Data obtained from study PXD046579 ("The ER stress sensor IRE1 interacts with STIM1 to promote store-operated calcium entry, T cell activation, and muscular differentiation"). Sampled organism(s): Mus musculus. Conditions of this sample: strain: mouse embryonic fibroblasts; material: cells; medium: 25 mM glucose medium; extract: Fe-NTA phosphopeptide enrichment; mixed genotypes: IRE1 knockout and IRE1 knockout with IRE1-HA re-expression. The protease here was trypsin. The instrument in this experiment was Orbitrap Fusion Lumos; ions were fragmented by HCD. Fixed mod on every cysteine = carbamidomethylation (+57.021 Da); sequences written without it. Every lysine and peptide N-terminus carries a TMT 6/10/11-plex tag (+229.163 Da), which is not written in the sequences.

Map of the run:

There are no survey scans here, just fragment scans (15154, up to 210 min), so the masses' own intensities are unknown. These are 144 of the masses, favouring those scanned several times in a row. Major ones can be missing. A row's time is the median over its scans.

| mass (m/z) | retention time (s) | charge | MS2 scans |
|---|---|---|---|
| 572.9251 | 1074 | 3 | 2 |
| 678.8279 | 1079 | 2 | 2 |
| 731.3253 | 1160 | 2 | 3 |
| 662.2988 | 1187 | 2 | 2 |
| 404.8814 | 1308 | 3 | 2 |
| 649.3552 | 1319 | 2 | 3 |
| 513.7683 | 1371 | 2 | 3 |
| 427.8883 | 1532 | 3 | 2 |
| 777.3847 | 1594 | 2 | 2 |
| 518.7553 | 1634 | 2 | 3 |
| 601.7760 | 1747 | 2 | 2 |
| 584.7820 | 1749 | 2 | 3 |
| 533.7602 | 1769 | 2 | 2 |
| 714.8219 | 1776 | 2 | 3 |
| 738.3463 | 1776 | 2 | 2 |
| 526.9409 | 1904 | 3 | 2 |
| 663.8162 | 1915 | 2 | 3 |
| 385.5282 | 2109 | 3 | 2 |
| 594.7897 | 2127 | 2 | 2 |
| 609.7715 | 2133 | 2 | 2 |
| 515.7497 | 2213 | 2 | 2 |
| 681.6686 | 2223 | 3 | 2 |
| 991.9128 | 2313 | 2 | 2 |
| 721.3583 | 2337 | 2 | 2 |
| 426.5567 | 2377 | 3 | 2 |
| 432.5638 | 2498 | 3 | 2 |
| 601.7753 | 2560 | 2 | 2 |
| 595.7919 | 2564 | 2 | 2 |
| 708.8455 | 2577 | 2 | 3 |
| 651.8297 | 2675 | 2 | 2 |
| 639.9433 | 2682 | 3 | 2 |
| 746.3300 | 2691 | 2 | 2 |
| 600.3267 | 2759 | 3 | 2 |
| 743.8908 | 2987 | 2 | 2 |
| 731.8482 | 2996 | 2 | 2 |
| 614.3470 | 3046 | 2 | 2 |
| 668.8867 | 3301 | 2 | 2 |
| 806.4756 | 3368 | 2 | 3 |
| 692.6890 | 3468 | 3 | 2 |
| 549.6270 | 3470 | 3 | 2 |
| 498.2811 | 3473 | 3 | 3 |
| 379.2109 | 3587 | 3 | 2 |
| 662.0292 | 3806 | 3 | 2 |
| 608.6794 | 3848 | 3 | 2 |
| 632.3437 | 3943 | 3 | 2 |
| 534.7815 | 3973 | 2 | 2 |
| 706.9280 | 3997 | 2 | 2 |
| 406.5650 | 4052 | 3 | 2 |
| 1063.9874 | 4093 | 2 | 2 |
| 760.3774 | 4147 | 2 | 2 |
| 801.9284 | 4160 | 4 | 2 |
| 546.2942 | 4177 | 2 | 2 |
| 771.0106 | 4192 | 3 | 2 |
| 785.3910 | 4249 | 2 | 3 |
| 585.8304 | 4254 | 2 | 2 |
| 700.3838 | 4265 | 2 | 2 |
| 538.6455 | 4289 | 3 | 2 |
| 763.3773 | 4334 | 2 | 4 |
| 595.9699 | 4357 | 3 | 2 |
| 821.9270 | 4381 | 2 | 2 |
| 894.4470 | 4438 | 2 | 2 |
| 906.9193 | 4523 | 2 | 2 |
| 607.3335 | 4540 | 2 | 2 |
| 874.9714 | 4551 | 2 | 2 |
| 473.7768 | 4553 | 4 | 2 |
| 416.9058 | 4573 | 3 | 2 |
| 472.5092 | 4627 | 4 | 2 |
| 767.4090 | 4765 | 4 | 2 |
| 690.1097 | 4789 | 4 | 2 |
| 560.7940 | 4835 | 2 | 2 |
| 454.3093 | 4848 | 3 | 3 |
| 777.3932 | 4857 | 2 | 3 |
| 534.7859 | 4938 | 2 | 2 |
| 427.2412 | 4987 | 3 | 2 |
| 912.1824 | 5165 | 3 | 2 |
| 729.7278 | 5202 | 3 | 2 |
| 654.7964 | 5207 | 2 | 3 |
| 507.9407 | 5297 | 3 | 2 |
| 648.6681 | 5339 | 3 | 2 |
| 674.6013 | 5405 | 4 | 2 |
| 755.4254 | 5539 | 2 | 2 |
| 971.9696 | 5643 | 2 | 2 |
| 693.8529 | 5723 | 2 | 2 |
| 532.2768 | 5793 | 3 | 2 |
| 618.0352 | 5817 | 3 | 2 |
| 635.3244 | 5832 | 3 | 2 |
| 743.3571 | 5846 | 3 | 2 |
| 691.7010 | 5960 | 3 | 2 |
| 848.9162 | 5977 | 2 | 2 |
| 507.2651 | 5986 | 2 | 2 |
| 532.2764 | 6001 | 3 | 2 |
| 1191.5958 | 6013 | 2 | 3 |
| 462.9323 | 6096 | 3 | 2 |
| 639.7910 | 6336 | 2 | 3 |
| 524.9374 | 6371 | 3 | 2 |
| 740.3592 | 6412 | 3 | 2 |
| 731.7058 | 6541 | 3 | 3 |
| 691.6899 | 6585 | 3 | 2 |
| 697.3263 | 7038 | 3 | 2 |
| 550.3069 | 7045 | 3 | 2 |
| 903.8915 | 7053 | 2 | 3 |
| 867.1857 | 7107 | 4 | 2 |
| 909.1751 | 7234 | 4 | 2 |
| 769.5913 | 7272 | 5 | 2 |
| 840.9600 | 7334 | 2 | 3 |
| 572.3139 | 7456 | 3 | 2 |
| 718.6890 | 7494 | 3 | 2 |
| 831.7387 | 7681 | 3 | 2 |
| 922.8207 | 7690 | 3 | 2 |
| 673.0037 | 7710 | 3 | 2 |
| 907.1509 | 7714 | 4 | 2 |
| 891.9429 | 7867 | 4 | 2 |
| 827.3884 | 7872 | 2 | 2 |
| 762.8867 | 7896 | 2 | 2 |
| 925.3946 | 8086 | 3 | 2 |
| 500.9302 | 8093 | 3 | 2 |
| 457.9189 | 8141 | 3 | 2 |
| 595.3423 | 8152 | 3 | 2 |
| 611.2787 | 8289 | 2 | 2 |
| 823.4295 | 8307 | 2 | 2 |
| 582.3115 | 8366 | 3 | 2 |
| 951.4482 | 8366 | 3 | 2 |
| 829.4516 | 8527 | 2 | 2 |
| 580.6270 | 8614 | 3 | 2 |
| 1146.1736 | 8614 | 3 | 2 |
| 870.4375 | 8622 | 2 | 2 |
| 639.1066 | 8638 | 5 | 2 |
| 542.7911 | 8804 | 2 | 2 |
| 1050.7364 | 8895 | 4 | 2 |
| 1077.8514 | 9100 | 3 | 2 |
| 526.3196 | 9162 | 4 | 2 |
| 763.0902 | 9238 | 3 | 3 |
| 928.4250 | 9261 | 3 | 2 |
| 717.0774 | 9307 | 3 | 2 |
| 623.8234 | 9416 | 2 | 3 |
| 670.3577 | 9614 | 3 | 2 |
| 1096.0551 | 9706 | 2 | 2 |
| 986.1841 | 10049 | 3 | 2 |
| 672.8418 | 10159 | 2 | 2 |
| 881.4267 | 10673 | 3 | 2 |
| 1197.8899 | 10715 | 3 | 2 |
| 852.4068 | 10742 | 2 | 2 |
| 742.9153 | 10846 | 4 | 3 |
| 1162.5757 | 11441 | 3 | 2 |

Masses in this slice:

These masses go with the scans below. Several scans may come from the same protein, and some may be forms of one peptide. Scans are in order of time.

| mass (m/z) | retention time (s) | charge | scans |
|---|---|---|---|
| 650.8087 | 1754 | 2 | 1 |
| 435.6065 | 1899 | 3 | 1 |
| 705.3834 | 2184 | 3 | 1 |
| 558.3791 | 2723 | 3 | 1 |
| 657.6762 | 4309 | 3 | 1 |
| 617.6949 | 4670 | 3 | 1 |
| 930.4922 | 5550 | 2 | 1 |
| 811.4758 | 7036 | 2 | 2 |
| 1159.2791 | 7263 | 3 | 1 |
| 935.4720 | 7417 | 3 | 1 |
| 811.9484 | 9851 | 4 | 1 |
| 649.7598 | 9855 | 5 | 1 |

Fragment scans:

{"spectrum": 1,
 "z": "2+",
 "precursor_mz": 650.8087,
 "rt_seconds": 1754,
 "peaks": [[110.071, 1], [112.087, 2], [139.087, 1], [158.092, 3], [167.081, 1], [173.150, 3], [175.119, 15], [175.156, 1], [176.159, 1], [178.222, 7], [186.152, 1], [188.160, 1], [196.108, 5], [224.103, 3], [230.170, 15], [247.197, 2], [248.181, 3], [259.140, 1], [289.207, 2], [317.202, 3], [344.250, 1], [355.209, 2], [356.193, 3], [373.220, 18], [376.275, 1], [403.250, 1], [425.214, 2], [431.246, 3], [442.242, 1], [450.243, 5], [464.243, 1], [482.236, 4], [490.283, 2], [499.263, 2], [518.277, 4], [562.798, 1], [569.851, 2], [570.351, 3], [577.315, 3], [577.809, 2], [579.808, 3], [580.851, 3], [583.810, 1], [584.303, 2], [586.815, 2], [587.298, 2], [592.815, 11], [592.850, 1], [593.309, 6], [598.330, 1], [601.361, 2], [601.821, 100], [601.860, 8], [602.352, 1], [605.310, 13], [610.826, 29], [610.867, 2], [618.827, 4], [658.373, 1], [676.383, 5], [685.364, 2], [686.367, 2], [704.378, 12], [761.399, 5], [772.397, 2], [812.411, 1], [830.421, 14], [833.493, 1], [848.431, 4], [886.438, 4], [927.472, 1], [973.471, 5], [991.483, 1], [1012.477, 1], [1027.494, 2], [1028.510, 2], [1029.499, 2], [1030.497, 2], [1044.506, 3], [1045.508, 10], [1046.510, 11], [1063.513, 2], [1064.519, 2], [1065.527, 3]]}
Match: SNSSVGS[+79.9663]PTR
Confidence: 0.99
From: Protein TANC2 (Tanc2, A2A690)
Assignments: 175.119 (y1), 373.220 (y3), 317.202 (b1), 431.246 (b2), 518.277 (b3), 605.310 (b4), 704.378 (b5), 761.399 (b6), 158.092 (y1-NH3), 259.140 (y2-NH3), 355.209 (y3-H2O), 356.193 (y3-NH3), 442.242 (y4-H3PO4), 499.263 (y5-H3PO4), 598.330 (y6-H3PO4), 685.364 (y7-H3PO4), 772.397 (y8-H3PO4), 886.438 (y9-H3PO4), 587.298 (b4-H2O), 686.367 (b5-H2O), 830.421 (b7-H3PO4), 927.472 (b8-H3PO4), 289.207 (a1), 403.250 (a2), 490.283 (a3), 577.315 (a4), 676.383 (a5), 601.821 (parent-H3PO4 2+), 112.087 (immonium R-NH3), 230.170 (whole tag)

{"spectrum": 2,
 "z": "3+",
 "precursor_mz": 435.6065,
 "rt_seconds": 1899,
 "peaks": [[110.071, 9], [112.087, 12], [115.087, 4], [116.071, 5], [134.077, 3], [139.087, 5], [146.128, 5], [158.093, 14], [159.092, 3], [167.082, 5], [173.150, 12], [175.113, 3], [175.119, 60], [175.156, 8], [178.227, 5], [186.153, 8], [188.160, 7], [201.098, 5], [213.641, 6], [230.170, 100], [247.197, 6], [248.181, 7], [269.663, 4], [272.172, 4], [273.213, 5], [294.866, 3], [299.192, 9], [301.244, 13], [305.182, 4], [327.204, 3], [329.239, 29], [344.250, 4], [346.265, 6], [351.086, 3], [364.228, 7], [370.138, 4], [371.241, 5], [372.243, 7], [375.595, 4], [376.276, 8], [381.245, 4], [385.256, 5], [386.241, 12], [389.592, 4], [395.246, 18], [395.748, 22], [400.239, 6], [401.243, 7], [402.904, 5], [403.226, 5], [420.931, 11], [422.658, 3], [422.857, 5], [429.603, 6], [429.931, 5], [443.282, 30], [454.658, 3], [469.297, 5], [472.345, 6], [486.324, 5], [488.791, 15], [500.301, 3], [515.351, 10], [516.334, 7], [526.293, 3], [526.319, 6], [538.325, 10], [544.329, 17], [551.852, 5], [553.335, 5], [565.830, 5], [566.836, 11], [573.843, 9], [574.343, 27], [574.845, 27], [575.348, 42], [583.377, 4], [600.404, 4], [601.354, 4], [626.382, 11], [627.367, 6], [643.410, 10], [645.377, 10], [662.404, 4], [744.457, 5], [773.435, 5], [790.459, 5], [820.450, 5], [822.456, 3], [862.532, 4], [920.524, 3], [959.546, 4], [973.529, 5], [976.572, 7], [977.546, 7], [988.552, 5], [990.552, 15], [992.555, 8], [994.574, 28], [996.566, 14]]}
Match: VNTTQKR
Confidence: 0.99
From: Large ribosomal subunit protein uL4 (Rpl4, Q9D8E6)
Assignments: 175.119 (y1), 381.245 (y4 2+), 862.532 (y5), 976.572 (y6), 488.791 (y6 2+), 329.239 (b1), 443.282 (b2), 544.329 (b3), 645.377 (b4), 773.435 (b5), 158.093 (y1-NH3), 515.351 (y2-NH3), 643.410 (y3-NH3), 744.457 (y4-NH3), 372.243 (y4-H2O 2+), 959.546 (y6-NH3), 526.319 (b3-H2O), 627.367 (b4-H2O), 301.244 (a1), 516.334 (a3), 429.603 (parent-H2O 3+), 429.931 (parent-NH3 3+), 112.087 (immonium R-NH3), 230.170 (whole tag)

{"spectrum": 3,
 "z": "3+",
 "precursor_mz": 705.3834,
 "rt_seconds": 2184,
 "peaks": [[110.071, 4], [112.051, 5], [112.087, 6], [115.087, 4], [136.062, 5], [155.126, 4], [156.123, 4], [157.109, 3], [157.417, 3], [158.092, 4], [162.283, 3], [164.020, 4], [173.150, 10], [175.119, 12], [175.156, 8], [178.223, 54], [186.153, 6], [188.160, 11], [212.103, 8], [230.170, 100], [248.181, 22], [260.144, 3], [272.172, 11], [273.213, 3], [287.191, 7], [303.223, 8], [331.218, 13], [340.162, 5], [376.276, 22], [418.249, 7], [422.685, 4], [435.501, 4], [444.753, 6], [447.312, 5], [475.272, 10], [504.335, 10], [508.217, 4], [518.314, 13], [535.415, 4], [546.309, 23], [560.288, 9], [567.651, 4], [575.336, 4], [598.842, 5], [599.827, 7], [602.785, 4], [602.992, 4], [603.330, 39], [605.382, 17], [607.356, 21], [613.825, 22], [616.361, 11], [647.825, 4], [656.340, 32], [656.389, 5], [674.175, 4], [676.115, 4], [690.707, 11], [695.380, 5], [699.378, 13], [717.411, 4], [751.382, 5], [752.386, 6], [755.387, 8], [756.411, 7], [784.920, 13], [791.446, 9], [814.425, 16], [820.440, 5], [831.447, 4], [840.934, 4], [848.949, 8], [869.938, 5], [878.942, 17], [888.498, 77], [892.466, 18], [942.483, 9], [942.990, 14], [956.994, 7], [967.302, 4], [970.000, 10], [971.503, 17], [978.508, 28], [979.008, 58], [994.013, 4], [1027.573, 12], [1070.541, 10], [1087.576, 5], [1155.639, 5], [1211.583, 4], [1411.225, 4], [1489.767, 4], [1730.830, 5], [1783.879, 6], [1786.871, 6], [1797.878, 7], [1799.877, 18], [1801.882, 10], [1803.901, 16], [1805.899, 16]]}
Match: TSGAGPNQQRPGETQK
Confidence: 0.99
From: E3 ubiquitin-protein ligase RNF25 (Rnf25, Q9QZR0)
Assignments: 376.276 (y1), 504.335 (y2), 605.382 (y3), 791.446 (y5), 888.498 (y6), 444.753 (y6 2+), 756.411 (y11 2+), 784.920 (y12 2+), 820.440 (y13 2+), 848.949 (y14 2+), 892.466 (y15 2+), 331.218 (b1), 418.249 (b2), 475.272 (b3), 546.309 (b4), 603.330 (b5), 814.425 (b7), 942.483 (b8), 1070.541 (b9), 613.825 (b10 2+), 755.387 (b13 2+), 869.938 (b15 2+), 1027.573 (y7-NH3), 1155.639 (y8-NH3), 303.223 (a1), 518.314 (a4), 575.336 (a5), 699.378 (parent-H2O 3+), 340.162 (internal PNQ), 112.087 (immonium R-NH3), 230.170 (whole tag)

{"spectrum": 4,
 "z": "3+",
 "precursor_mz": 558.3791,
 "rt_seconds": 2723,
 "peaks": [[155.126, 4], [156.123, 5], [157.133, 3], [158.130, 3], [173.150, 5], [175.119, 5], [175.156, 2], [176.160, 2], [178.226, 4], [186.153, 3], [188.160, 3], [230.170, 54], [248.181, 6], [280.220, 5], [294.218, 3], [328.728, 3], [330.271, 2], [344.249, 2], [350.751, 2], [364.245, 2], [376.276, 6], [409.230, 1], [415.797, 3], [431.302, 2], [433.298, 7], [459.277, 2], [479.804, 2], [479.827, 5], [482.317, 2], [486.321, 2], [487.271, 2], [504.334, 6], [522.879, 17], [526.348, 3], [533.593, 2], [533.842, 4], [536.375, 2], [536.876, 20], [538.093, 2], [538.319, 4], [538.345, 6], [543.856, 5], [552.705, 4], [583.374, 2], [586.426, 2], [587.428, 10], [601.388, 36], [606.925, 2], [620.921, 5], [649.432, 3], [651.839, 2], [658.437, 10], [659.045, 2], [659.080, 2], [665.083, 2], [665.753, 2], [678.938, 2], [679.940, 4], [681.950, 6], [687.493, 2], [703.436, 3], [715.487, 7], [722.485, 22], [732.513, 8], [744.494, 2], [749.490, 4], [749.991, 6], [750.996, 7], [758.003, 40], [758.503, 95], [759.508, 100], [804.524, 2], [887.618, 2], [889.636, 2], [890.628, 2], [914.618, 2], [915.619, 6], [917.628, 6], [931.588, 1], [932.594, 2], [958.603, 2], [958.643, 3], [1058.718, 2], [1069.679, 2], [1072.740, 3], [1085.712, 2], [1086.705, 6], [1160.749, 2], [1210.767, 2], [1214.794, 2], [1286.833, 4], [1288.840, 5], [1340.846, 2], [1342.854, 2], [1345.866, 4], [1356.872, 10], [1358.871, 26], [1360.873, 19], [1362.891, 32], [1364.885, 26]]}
Match: KQKPAGK
Confidence: 0.99
From: Large ribosomal subunit protein uL4 (Rpl4, Q9D8E6)
Assignments: 376.276 (y1), 433.298 (y2), 504.334 (y3), 601.388 (y4), 958.643 (y5), 479.827 (y5 2+), 1086.705 (y6), 543.856 (y6 2+), 587.428 (b1), 294.218 (b1 2+), 715.487 (b2), 1072.740 (b3), 536.876 (b3 2+), 620.921 (b5 2+), 649.432 (b6 2+), 486.321 (y3-H2O), 583.374 (y4-H2O), 1069.679 (y6-NH3), 687.493 (a2), 552.705 (parent-NH3 3+), 230.170 (whole tag)

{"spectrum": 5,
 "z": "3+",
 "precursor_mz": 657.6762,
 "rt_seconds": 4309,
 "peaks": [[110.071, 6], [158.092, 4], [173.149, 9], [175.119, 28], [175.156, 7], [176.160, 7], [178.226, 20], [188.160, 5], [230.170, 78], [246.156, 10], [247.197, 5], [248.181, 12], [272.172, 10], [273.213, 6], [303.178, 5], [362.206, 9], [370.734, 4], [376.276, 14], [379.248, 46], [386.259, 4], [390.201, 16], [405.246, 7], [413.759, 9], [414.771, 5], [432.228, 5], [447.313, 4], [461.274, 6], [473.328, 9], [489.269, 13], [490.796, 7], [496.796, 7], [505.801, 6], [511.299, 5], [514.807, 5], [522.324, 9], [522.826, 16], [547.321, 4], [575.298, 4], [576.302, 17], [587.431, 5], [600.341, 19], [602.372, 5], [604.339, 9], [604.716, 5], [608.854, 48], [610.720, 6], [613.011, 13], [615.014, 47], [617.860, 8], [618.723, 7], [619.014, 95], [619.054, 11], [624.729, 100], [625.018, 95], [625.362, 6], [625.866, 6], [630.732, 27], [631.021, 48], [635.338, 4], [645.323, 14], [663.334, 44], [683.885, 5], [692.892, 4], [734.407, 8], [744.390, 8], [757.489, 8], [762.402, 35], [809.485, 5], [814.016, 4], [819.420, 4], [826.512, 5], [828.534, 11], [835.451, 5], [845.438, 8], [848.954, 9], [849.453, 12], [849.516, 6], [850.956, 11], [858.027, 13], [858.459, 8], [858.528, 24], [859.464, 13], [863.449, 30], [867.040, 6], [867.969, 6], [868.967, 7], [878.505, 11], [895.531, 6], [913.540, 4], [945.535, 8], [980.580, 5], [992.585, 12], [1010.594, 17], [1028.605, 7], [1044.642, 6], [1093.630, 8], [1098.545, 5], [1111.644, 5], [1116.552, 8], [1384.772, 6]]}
Match: CVSSVTPSS[+79.9663]PKQR
Confidence: 0.98
From: Cilia- and flagella-associated protein 97 (Cfap97, Q6ZPR1)
Assignments: 175.119 (y1), 303.178 (y2), 757.489 (y4), 379.248 (y4 2+), 390.201 (b1), 489.269 (b2), 576.302 (b3), 663.334 (b4), 762.402 (b5), 863.449 (b6), 158.092 (y1-NH3), 370.734 (y4-NH3 2+), 826.512 (y5-H3PO4), 413.759 (y5-H3PO4 2+), 913.540 (y6-H3PO4), 1010.594 (y7-H3PO4), 505.801 (y7-H3PO4 2+), 1111.644 (y8-H3PO4), 1384.772 (y11-H3PO4), 692.892 (y11-H3PO4 2+), 645.323 (b4-H2O), 744.390 (b5-H2O), 845.438 (b6-H2O), 1116.552 (b9-H3PO4), 362.206 (a1), 461.274 (a2), 635.338 (a4), 734.407 (a5), 835.451 (a6), 625.018 (parent-H3PO4 3+), 230.170 (whole tag)

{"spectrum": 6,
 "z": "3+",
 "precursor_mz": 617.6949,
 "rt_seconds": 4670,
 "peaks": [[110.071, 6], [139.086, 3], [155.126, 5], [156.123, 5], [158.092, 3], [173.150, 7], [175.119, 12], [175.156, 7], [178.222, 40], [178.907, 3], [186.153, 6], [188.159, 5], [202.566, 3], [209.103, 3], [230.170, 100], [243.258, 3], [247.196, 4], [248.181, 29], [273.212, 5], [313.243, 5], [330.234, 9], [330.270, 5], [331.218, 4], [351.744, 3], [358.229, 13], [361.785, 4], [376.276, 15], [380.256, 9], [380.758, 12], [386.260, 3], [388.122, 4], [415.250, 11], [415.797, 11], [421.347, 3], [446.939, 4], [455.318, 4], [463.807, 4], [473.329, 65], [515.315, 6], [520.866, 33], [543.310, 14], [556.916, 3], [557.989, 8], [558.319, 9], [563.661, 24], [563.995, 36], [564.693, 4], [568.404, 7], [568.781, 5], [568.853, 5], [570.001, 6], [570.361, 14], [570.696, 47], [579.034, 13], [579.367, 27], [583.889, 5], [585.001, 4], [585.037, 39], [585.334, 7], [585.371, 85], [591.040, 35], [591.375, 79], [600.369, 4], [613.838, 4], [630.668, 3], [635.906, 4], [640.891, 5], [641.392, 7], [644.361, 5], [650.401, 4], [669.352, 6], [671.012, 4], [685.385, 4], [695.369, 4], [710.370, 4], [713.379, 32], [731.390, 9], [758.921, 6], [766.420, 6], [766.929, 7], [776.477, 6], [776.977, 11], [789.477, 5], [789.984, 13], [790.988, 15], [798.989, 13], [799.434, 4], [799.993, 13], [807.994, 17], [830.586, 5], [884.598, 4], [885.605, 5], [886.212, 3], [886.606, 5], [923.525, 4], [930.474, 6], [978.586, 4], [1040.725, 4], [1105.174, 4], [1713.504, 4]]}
Match: QGQTS[+79.9663]PIKPK
Confidence: 0.98
From: Protein TANC2 (Tanc2, A2A690)
Assignments: 376.276 (y1), 473.329 (y2), 830.586 (y3), 415.797 (y3 2+), 1040.725 (y5), 520.866 (y5 2+), 358.229 (b1), 415.250 (b2), 543.310 (b3), 644.361 (b4), 455.318 (y2-H2O), 713.379 (b5-H3PO4), 640.891 (b8-H3PO4 2+), 330.234 (a1), 515.315 (a3), 585.037 (parent-H3PO4 3+), 568.404 (internal PIK), 230.170 (whole tag), 641.392 (b8-H3PO4 2+ isotope)

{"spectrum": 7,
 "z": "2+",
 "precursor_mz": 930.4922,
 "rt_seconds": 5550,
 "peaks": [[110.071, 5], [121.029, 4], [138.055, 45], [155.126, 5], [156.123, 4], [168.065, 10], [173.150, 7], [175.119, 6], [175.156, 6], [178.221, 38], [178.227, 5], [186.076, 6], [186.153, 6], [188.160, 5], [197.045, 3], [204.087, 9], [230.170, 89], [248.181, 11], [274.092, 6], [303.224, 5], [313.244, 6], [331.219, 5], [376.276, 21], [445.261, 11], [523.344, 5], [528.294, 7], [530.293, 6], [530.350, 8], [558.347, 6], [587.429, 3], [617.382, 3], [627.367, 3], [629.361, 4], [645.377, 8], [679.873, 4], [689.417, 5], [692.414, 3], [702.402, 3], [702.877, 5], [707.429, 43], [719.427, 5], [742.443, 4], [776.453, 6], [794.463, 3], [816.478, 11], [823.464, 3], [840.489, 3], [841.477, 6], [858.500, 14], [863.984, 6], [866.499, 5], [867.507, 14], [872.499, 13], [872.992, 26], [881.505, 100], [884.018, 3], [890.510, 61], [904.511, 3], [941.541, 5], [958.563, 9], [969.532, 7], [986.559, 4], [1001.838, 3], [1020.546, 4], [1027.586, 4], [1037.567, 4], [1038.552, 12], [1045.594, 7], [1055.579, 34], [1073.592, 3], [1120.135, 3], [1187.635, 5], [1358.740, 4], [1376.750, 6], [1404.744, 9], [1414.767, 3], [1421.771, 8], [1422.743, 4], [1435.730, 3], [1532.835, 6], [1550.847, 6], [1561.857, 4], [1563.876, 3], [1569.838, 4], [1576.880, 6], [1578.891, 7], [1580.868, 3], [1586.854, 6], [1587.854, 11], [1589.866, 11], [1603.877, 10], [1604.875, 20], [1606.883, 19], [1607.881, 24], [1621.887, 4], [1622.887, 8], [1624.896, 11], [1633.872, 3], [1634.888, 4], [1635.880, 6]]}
Match: TNLSGRQS[+79.9663]PSFK
Confidence: 0.99
From: Serine/threonine-protein phosphatase 4 regulatory subunit 3A (Ppp4r3a, Q6P2K6)
Assignments: 376.276 (y1), 523.344 (y2), 707.429 (y4), 331.219 (b1), 445.261 (b2), 558.347 (b3), 645.377 (b4), 702.402 (b5), 858.500 (b6), 986.559 (b7), 689.417 (y4-H2O), 776.453 (y5-H3PO4), 904.511 (y6-H3PO4), 627.367 (b4-H2O), 840.489 (b6-H2O), 841.477 (b6-NH3), 969.532 (b7-NH3), 1055.579 (b8-H3PO4), 528.294 (b8-H3PO4 2+), 303.224 (a1), 530.350 (a3), 617.382 (a4), 958.563 (a7), 881.505 (parent-H3PO4 2+), 230.170 (whole tag)

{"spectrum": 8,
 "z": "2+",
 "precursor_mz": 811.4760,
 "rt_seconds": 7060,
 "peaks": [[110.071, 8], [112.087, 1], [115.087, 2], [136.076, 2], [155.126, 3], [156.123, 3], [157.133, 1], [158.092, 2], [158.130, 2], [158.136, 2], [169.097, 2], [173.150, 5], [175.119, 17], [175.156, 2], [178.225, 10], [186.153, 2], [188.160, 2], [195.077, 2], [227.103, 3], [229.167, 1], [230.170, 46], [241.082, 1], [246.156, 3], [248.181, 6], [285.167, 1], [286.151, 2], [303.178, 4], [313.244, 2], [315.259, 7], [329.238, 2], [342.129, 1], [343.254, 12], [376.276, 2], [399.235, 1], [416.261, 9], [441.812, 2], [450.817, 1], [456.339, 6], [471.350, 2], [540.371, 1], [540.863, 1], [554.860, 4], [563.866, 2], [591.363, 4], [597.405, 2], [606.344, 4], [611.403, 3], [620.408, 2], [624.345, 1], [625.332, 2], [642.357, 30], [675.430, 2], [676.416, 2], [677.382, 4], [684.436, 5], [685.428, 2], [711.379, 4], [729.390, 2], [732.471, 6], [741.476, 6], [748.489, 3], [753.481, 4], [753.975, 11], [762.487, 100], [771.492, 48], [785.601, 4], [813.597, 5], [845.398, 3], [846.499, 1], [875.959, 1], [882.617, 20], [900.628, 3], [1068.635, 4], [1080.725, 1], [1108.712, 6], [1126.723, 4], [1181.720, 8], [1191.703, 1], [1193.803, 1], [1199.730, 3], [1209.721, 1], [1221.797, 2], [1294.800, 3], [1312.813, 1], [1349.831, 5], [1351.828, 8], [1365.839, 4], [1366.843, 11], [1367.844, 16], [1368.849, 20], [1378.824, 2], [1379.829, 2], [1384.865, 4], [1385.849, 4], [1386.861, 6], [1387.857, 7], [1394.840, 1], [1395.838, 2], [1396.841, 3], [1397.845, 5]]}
Match: ILKS[+79.9663]PEIQR
Confidence: 0.99
From: Large ribosomal subunit protein uL4 (Rpl4, Q9D8E6)
Assignments: 175.119 (y1), 303.178 (y2), 416.261 (y3), 642.357 (y5), 343.254 (b1), 456.339 (b2), 813.597 (b3), 158.092 (y1-NH3), 285.167 (y2-H2O), 286.151 (y2-NH3), 399.235 (y3-NH3), 624.345 (y5-H2O), 625.332 (y5-NH3), 711.379 (y6-H3PO4), 1068.635 (y7-H3PO4), 1181.720 (y8-H3PO4), 591.363 (y8-H3PO4 2+), 882.617 (b4-H3PO4), 441.812 (b4-H3PO4 2+), 1108.712 (b6-H3PO4), 554.860 (b6-H3PO4 2+), 1221.797 (b7-H3PO4), 611.403 (b7-H3PO4 2+), 675.430 (b8-H3PO4 2+), 315.259 (a1), 785.601 (a3), 762.487 (parent-H3PO4 2+), 227.103 (internal PE), 471.350 (internal LK), 112.087 (immonium R-NH3), 230.170 (whole tag)

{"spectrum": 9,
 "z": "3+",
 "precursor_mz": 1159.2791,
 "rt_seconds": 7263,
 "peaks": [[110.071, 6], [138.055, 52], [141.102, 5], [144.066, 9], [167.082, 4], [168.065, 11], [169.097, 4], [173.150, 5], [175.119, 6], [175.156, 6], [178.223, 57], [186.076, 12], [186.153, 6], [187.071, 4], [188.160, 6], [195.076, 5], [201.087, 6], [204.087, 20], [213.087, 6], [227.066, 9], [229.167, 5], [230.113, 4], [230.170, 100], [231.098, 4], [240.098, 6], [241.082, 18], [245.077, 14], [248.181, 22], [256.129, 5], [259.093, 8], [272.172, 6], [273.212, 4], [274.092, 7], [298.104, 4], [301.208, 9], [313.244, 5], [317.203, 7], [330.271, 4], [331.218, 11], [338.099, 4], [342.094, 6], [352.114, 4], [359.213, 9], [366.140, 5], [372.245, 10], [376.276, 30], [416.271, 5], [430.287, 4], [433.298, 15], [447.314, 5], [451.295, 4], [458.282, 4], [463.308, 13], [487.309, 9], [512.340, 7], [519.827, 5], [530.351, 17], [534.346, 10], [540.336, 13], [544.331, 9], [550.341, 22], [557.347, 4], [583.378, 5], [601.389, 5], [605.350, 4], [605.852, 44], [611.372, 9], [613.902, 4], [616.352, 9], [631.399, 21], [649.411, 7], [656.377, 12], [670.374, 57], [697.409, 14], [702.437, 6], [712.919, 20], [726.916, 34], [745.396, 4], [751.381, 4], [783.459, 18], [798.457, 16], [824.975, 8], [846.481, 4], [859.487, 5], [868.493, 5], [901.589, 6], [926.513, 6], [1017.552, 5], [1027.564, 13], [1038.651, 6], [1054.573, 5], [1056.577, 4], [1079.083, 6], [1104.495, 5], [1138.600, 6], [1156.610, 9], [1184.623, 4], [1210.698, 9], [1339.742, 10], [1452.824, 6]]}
Match: TVNKHGDEIITSTTSNYETQTFSSK
Confidence: 0.99
From: Pre-mRNA-processing-splicing factor 8 (Prpf8, Q99PV0)
Assignments: 376.276 (y1), 463.308 (y2), 550.341 (y3), 697.409 (y4), 798.457 (y5), 926.513 (y6), 1027.564 (y7), 1156.610 (y8), 331.218 (b1), 430.287 (b2), 544.331 (b3), 901.589 (b4), 451.295 (b4 2+), 1038.651 (b5), 519.827 (b5 2+), 1210.698 (b7), 605.852 (b7 2+), 1339.742 (b8), 670.374 (b8 2+), 1452.824 (b9), 726.916 (b9 2+), 783.459 (b10 2+), 1079.083 (b16 2+), 1138.600 (y8-H2O), 824.975 (b11-H2O 2+), 868.493 (b12-H2O 2+), 110.071 (immonium H), 230.170 (whole tag)

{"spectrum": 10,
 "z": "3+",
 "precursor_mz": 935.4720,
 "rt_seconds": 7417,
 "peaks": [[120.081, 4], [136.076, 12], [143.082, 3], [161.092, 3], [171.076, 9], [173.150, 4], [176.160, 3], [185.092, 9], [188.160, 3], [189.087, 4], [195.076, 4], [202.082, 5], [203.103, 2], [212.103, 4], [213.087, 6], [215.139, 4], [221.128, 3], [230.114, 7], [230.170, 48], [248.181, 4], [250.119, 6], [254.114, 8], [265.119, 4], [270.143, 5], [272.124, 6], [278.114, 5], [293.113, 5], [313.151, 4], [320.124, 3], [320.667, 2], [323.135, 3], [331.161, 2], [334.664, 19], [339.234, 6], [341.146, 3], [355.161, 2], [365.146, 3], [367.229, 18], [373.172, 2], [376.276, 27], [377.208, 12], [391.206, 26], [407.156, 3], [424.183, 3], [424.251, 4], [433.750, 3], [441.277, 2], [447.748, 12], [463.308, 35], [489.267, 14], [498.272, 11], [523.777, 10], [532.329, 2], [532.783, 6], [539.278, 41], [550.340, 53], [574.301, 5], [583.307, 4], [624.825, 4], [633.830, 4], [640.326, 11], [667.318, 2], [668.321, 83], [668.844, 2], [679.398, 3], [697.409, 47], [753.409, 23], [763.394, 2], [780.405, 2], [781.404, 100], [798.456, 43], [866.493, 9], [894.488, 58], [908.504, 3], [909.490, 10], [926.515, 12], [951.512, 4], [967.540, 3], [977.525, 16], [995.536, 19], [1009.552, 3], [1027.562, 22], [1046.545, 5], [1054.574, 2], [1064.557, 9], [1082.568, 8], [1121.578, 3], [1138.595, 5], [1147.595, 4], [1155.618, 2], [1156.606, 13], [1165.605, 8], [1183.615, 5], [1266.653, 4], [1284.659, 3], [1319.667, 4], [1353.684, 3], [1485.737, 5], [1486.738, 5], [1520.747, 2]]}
Relative to scan 9, this peptide measures about 671.42 Da lighter. Shared peaks include scan 9's y1, y2, y3, y4, y5, y6, y7 and y8. Shifted by that mass, divided by the ion's charge: scan 9's b5 to 367.229 (b1 here), b7 to 539.278 (b3 here), b7 2+ to 270.143 (b3 2+ here), b8 to 668.321 (b4 here), b8 2+ to 334.664 (b4 2+ here).
Match: HGDEIITSTTSNYETQTFSSK
Confidence: 0.99
From: Pre-mRNA-processing-splicing factor 8 (Prpf8, Q99PV0)
Assignments: 376.276 (y1), 463.308 (y2), 550.340 (y3), 697.409 (y4), 798.456 (y5), 926.515 (y6), 1027.562 (y7), 1156.606 (y8), 1319.667 (y9), 1520.747 (y11), 367.229 (b1), 424.251 (b2), 539.278 (b3), 270.143 (b3 2+), 668.321 (b4), 334.664 (b4 2+), 781.404 (b5), 391.206 (b5 2+), 894.488 (b6), 447.748 (b6 2+), 995.536 (b7), 498.272 (b7 2+), 1082.568 (b8), 1183.615 (b9), 1284.659 (b10), 1485.737 (b12), 532.329 (y3-H2O), 679.398 (y4-H2O), 908.504 (y6-H2O), 909.490 (y6-NH3), 1009.552 (y7-H2O), 1138.595 (y8-H2O), 763.394 (b5-H2O), 977.525 (b7-H2O), 489.267 (b7-H2O 2+), 1064.557 (b8-H2O), 532.783 (b8-H2O 2+), 1165.605 (b9-H2O), 583.307 (b9-H2O 2+), 1266.653 (b10-H2O), 633.830 (b10-H2O 2+), 1353.684 (b11-H2O), 339.234 (a1), 640.326 (a4), 753.409 (a5), 866.493 (a6), 967.540 (a7), 1054.574 (a8), 1155.618 (a9), 161.092 (internal TS-CO), 171.076 (internal TS-H2O), 185.092 (internal TT-H2O), 189.087 (internal TS), 202.082 (internal SN), 203.103 (internal TT), 212.103 (internal TQ-H2O), 215.139 (internal IT), 230.114 (internal TQ), 250.119 (internal NY-CO), 265.119 (internal YE-CO), 278.114 (internal NY), 293.113 (internal YE), 313.151 (internal TQT-H2O), 331.161 (internal TQT), 365.146 (internal SNY), 407.156 (internal NYE), 120.081 (immonium F), 136.076 (immonium Y), 230.170 (whole tag), 1486.738 (b12 isotope)

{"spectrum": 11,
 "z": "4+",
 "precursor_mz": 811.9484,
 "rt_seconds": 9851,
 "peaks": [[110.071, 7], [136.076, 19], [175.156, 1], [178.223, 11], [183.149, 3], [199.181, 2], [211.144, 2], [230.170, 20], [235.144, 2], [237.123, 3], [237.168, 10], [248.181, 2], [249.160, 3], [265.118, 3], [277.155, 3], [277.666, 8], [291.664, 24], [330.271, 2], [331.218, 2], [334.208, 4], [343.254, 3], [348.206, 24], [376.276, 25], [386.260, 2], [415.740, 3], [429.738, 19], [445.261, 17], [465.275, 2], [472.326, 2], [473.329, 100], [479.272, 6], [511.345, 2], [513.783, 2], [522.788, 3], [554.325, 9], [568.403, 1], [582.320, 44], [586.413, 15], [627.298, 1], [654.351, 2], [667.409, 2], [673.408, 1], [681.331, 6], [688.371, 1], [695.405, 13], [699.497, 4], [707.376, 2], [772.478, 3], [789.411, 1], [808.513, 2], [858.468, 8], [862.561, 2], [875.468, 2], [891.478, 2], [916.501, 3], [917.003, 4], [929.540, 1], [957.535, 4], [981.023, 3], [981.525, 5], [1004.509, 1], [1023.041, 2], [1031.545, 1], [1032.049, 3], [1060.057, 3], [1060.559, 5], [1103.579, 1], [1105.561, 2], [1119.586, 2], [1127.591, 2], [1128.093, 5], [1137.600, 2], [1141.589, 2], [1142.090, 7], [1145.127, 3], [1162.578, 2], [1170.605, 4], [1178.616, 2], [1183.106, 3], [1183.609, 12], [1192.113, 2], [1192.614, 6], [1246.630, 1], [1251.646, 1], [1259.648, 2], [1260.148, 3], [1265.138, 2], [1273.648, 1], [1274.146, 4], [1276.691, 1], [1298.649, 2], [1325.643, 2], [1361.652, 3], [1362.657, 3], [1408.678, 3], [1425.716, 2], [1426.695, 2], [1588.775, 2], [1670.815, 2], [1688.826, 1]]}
Match: TNHIYVSSDDIKETGYTYILPK
Confidence: 0.99
From: Pre-mRNA-processing-splicing factor 8 (Prpf8, Q99PV0)
Assignments: 376.276 (y1), 473.329 (y2), 237.168 (y2 2+), 586.413 (y3), 699.497 (y4), 862.561 (y5), 331.218 (b1), 445.261 (b2), 582.320 (b3), 291.664 (b3 2+), 695.405 (b4), 348.206 (b4 2+), 858.468 (b5), 429.738 (b5 2+), 957.535 (b6), 479.272 (b6 2+), 522.788 (b7 2+), 1246.630 (b9), 1361.652 (b10), 681.331 (b10 2+), 916.501 (b12 2+), 981.023 (b13 2+), 654.351 (b13 3+), 1031.545 (b14 2+), 1060.057 (b15 2+), 1141.589 (b16 2+), 1192.113 (b17 2+), 1273.648 (b18 2+), 568.403 (y3-H2O), 513.783 (b7-H2O 2+), 1023.041 (b14-NH3 2+), 1183.106 (b17-H2O 2+), 1183.609 (b17-NH3 2+), 1265.138 (b18-NH3 2+), 554.325 (a3), 667.409 (a4), 929.540 (a6), 183.149 (internal LP-CO), 211.144 (internal LP), 237.123 (internal YT-CO), 249.160 (internal IY-CO), 265.118 (internal YT), 277.155 (internal IY), 110.071 (immonium H), 136.076 (immonium Y), 230.170 (whole tag), 917.003 (b12 2+ isotope), 981.525 (b13 2+ isotope), 1032.049 (b14 2+ isotope), 1060.559 (b15 2+ isotope), 1274.146 (b18 2+ isotope), 1362.657 (b10 isotope)

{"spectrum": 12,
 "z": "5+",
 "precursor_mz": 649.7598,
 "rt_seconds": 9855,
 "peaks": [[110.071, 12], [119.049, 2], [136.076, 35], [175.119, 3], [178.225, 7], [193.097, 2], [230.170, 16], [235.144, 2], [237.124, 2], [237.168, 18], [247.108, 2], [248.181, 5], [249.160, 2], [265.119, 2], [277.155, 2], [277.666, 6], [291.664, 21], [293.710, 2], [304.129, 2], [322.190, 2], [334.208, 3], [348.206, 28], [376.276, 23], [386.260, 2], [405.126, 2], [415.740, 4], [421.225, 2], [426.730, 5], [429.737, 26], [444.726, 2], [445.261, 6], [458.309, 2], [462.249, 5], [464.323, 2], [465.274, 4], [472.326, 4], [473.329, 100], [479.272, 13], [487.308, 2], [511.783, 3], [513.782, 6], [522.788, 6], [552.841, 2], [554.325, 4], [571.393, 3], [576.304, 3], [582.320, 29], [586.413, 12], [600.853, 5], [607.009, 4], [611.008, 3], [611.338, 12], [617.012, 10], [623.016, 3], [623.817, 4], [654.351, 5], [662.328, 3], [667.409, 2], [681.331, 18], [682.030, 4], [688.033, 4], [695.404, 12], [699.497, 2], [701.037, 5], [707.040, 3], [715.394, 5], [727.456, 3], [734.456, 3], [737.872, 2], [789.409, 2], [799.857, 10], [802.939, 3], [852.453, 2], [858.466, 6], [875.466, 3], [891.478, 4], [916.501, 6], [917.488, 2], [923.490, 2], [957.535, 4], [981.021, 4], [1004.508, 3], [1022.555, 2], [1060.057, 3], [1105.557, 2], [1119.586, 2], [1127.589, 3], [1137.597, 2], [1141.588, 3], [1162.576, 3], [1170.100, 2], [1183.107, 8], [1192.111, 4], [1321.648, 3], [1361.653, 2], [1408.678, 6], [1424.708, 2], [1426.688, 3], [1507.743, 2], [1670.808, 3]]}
The same neutral mass as scan 11, in a different charge state and at about the same time. Recurring here: that scan's b15 2+, b16 2+, b17 2+, y1, y2, y2 2+, y3 and y4.
Match: TNHIYVSSDDIKETGYTYILPK
Confidence: 0.99
From: Pre-mRNA-processing-splicing factor 8 (Prpf8, Q99PV0)
Assignments: 376.276 (y1), 473.329 (y2), 237.168 (y2 2+), 586.413 (y3), 293.710 (y3 2+), 699.497 (y4), 445.261 (b2), 582.320 (b3), 291.664 (b3 2+), 695.404 (b4), 348.206 (b4 2+), 858.466 (b5), 429.737 (b5 2+), 957.535 (b6), 479.272 (b6 2+), 522.788 (b7 2+), 623.817 (b9 2+), 1361.653 (b10), 681.331 (b10 2+), 737.872 (b11 2+), 916.501 (b12 2+), 611.338 (b12 3+), 981.021 (b13 2+), 654.351 (b13 3+), 688.033 (b14 3+), 1060.057 (b15 2+), 707.040 (b15 3+), 1141.588 (b16 2+), 1192.111 (b17 2+), 421.225 (b5-NH3 2+), 513.782 (b7-H2O 2+), 1183.107 (b17-H2O 2+), 554.325 (a3), 667.409 (a4), 237.124 (internal YT-CO), 247.108 (internal YT-H2O), 249.160 (internal IY-CO), 265.119 (internal YT), 277.155 (internal IY), 405.126 (internal SSDD), 487.308 (internal KE), 110.071 (immonium H), 136.076 (immonium Y), 230.170 (whole tag)

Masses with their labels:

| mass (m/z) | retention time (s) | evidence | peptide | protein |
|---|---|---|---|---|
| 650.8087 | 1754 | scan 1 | SNSSVGS[+79.9663]PTR | Tanc2 |
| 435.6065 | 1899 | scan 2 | VNTTQKR | Rpl4 |
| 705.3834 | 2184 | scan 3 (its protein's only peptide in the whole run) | TSGAGPNQQRPGETQK | Rnf25 (rests on one peptide) |
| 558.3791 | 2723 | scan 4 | KQKPAGK | Rpl4 |
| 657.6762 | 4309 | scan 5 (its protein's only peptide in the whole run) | CVSSVTPSS[+79.9663]PKQR | Cfap97 (rests on one peptide) |
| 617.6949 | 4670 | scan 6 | QGQTS[+79.9663]PIKPK | Tanc2 |
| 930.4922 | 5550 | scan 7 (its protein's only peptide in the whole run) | TNLSGRQS[+79.9663]PSFK | Ppp4r3a (rests on one peptide) |
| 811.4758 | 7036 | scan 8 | ILKS[+79.9663]PEIQR | Rpl4 |
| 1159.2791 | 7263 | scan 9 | TVNKHGDEIITSTTSNYETQTFSSK | Prpf8 |
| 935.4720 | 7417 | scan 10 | HGDEIITSTTSNYETQTFSSK | Prpf8 |
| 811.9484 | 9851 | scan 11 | TNHIYVSSDDIKETGYTYILPK | Prpf8 |
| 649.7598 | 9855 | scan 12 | TNHIYVSSDDIKETGYTYILPK | Prpf8 |

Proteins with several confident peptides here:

- Scans 1 and 6: 2 peptides of Protein TANC2 (Tanc2, A2A690). These scans cover residues 1474-1483 and 1977-1986 of its 1994 residues.
- Scans 2, 4 and 8: 3 peptides of Large ribosomal subunit protein uL4 (Rpl4, Q9D8E6). These scans cover residues 115-121, 292-300 and 392-398 of its 419 residues.
- Scans 9, 10, 11 and 12: 3 peptides of Pre-mRNA-processing-splicing factor 8 (Prpf8, Q99PV0). These scans cover residues 2046-2070 and 2087-2108 of its 2335 residues.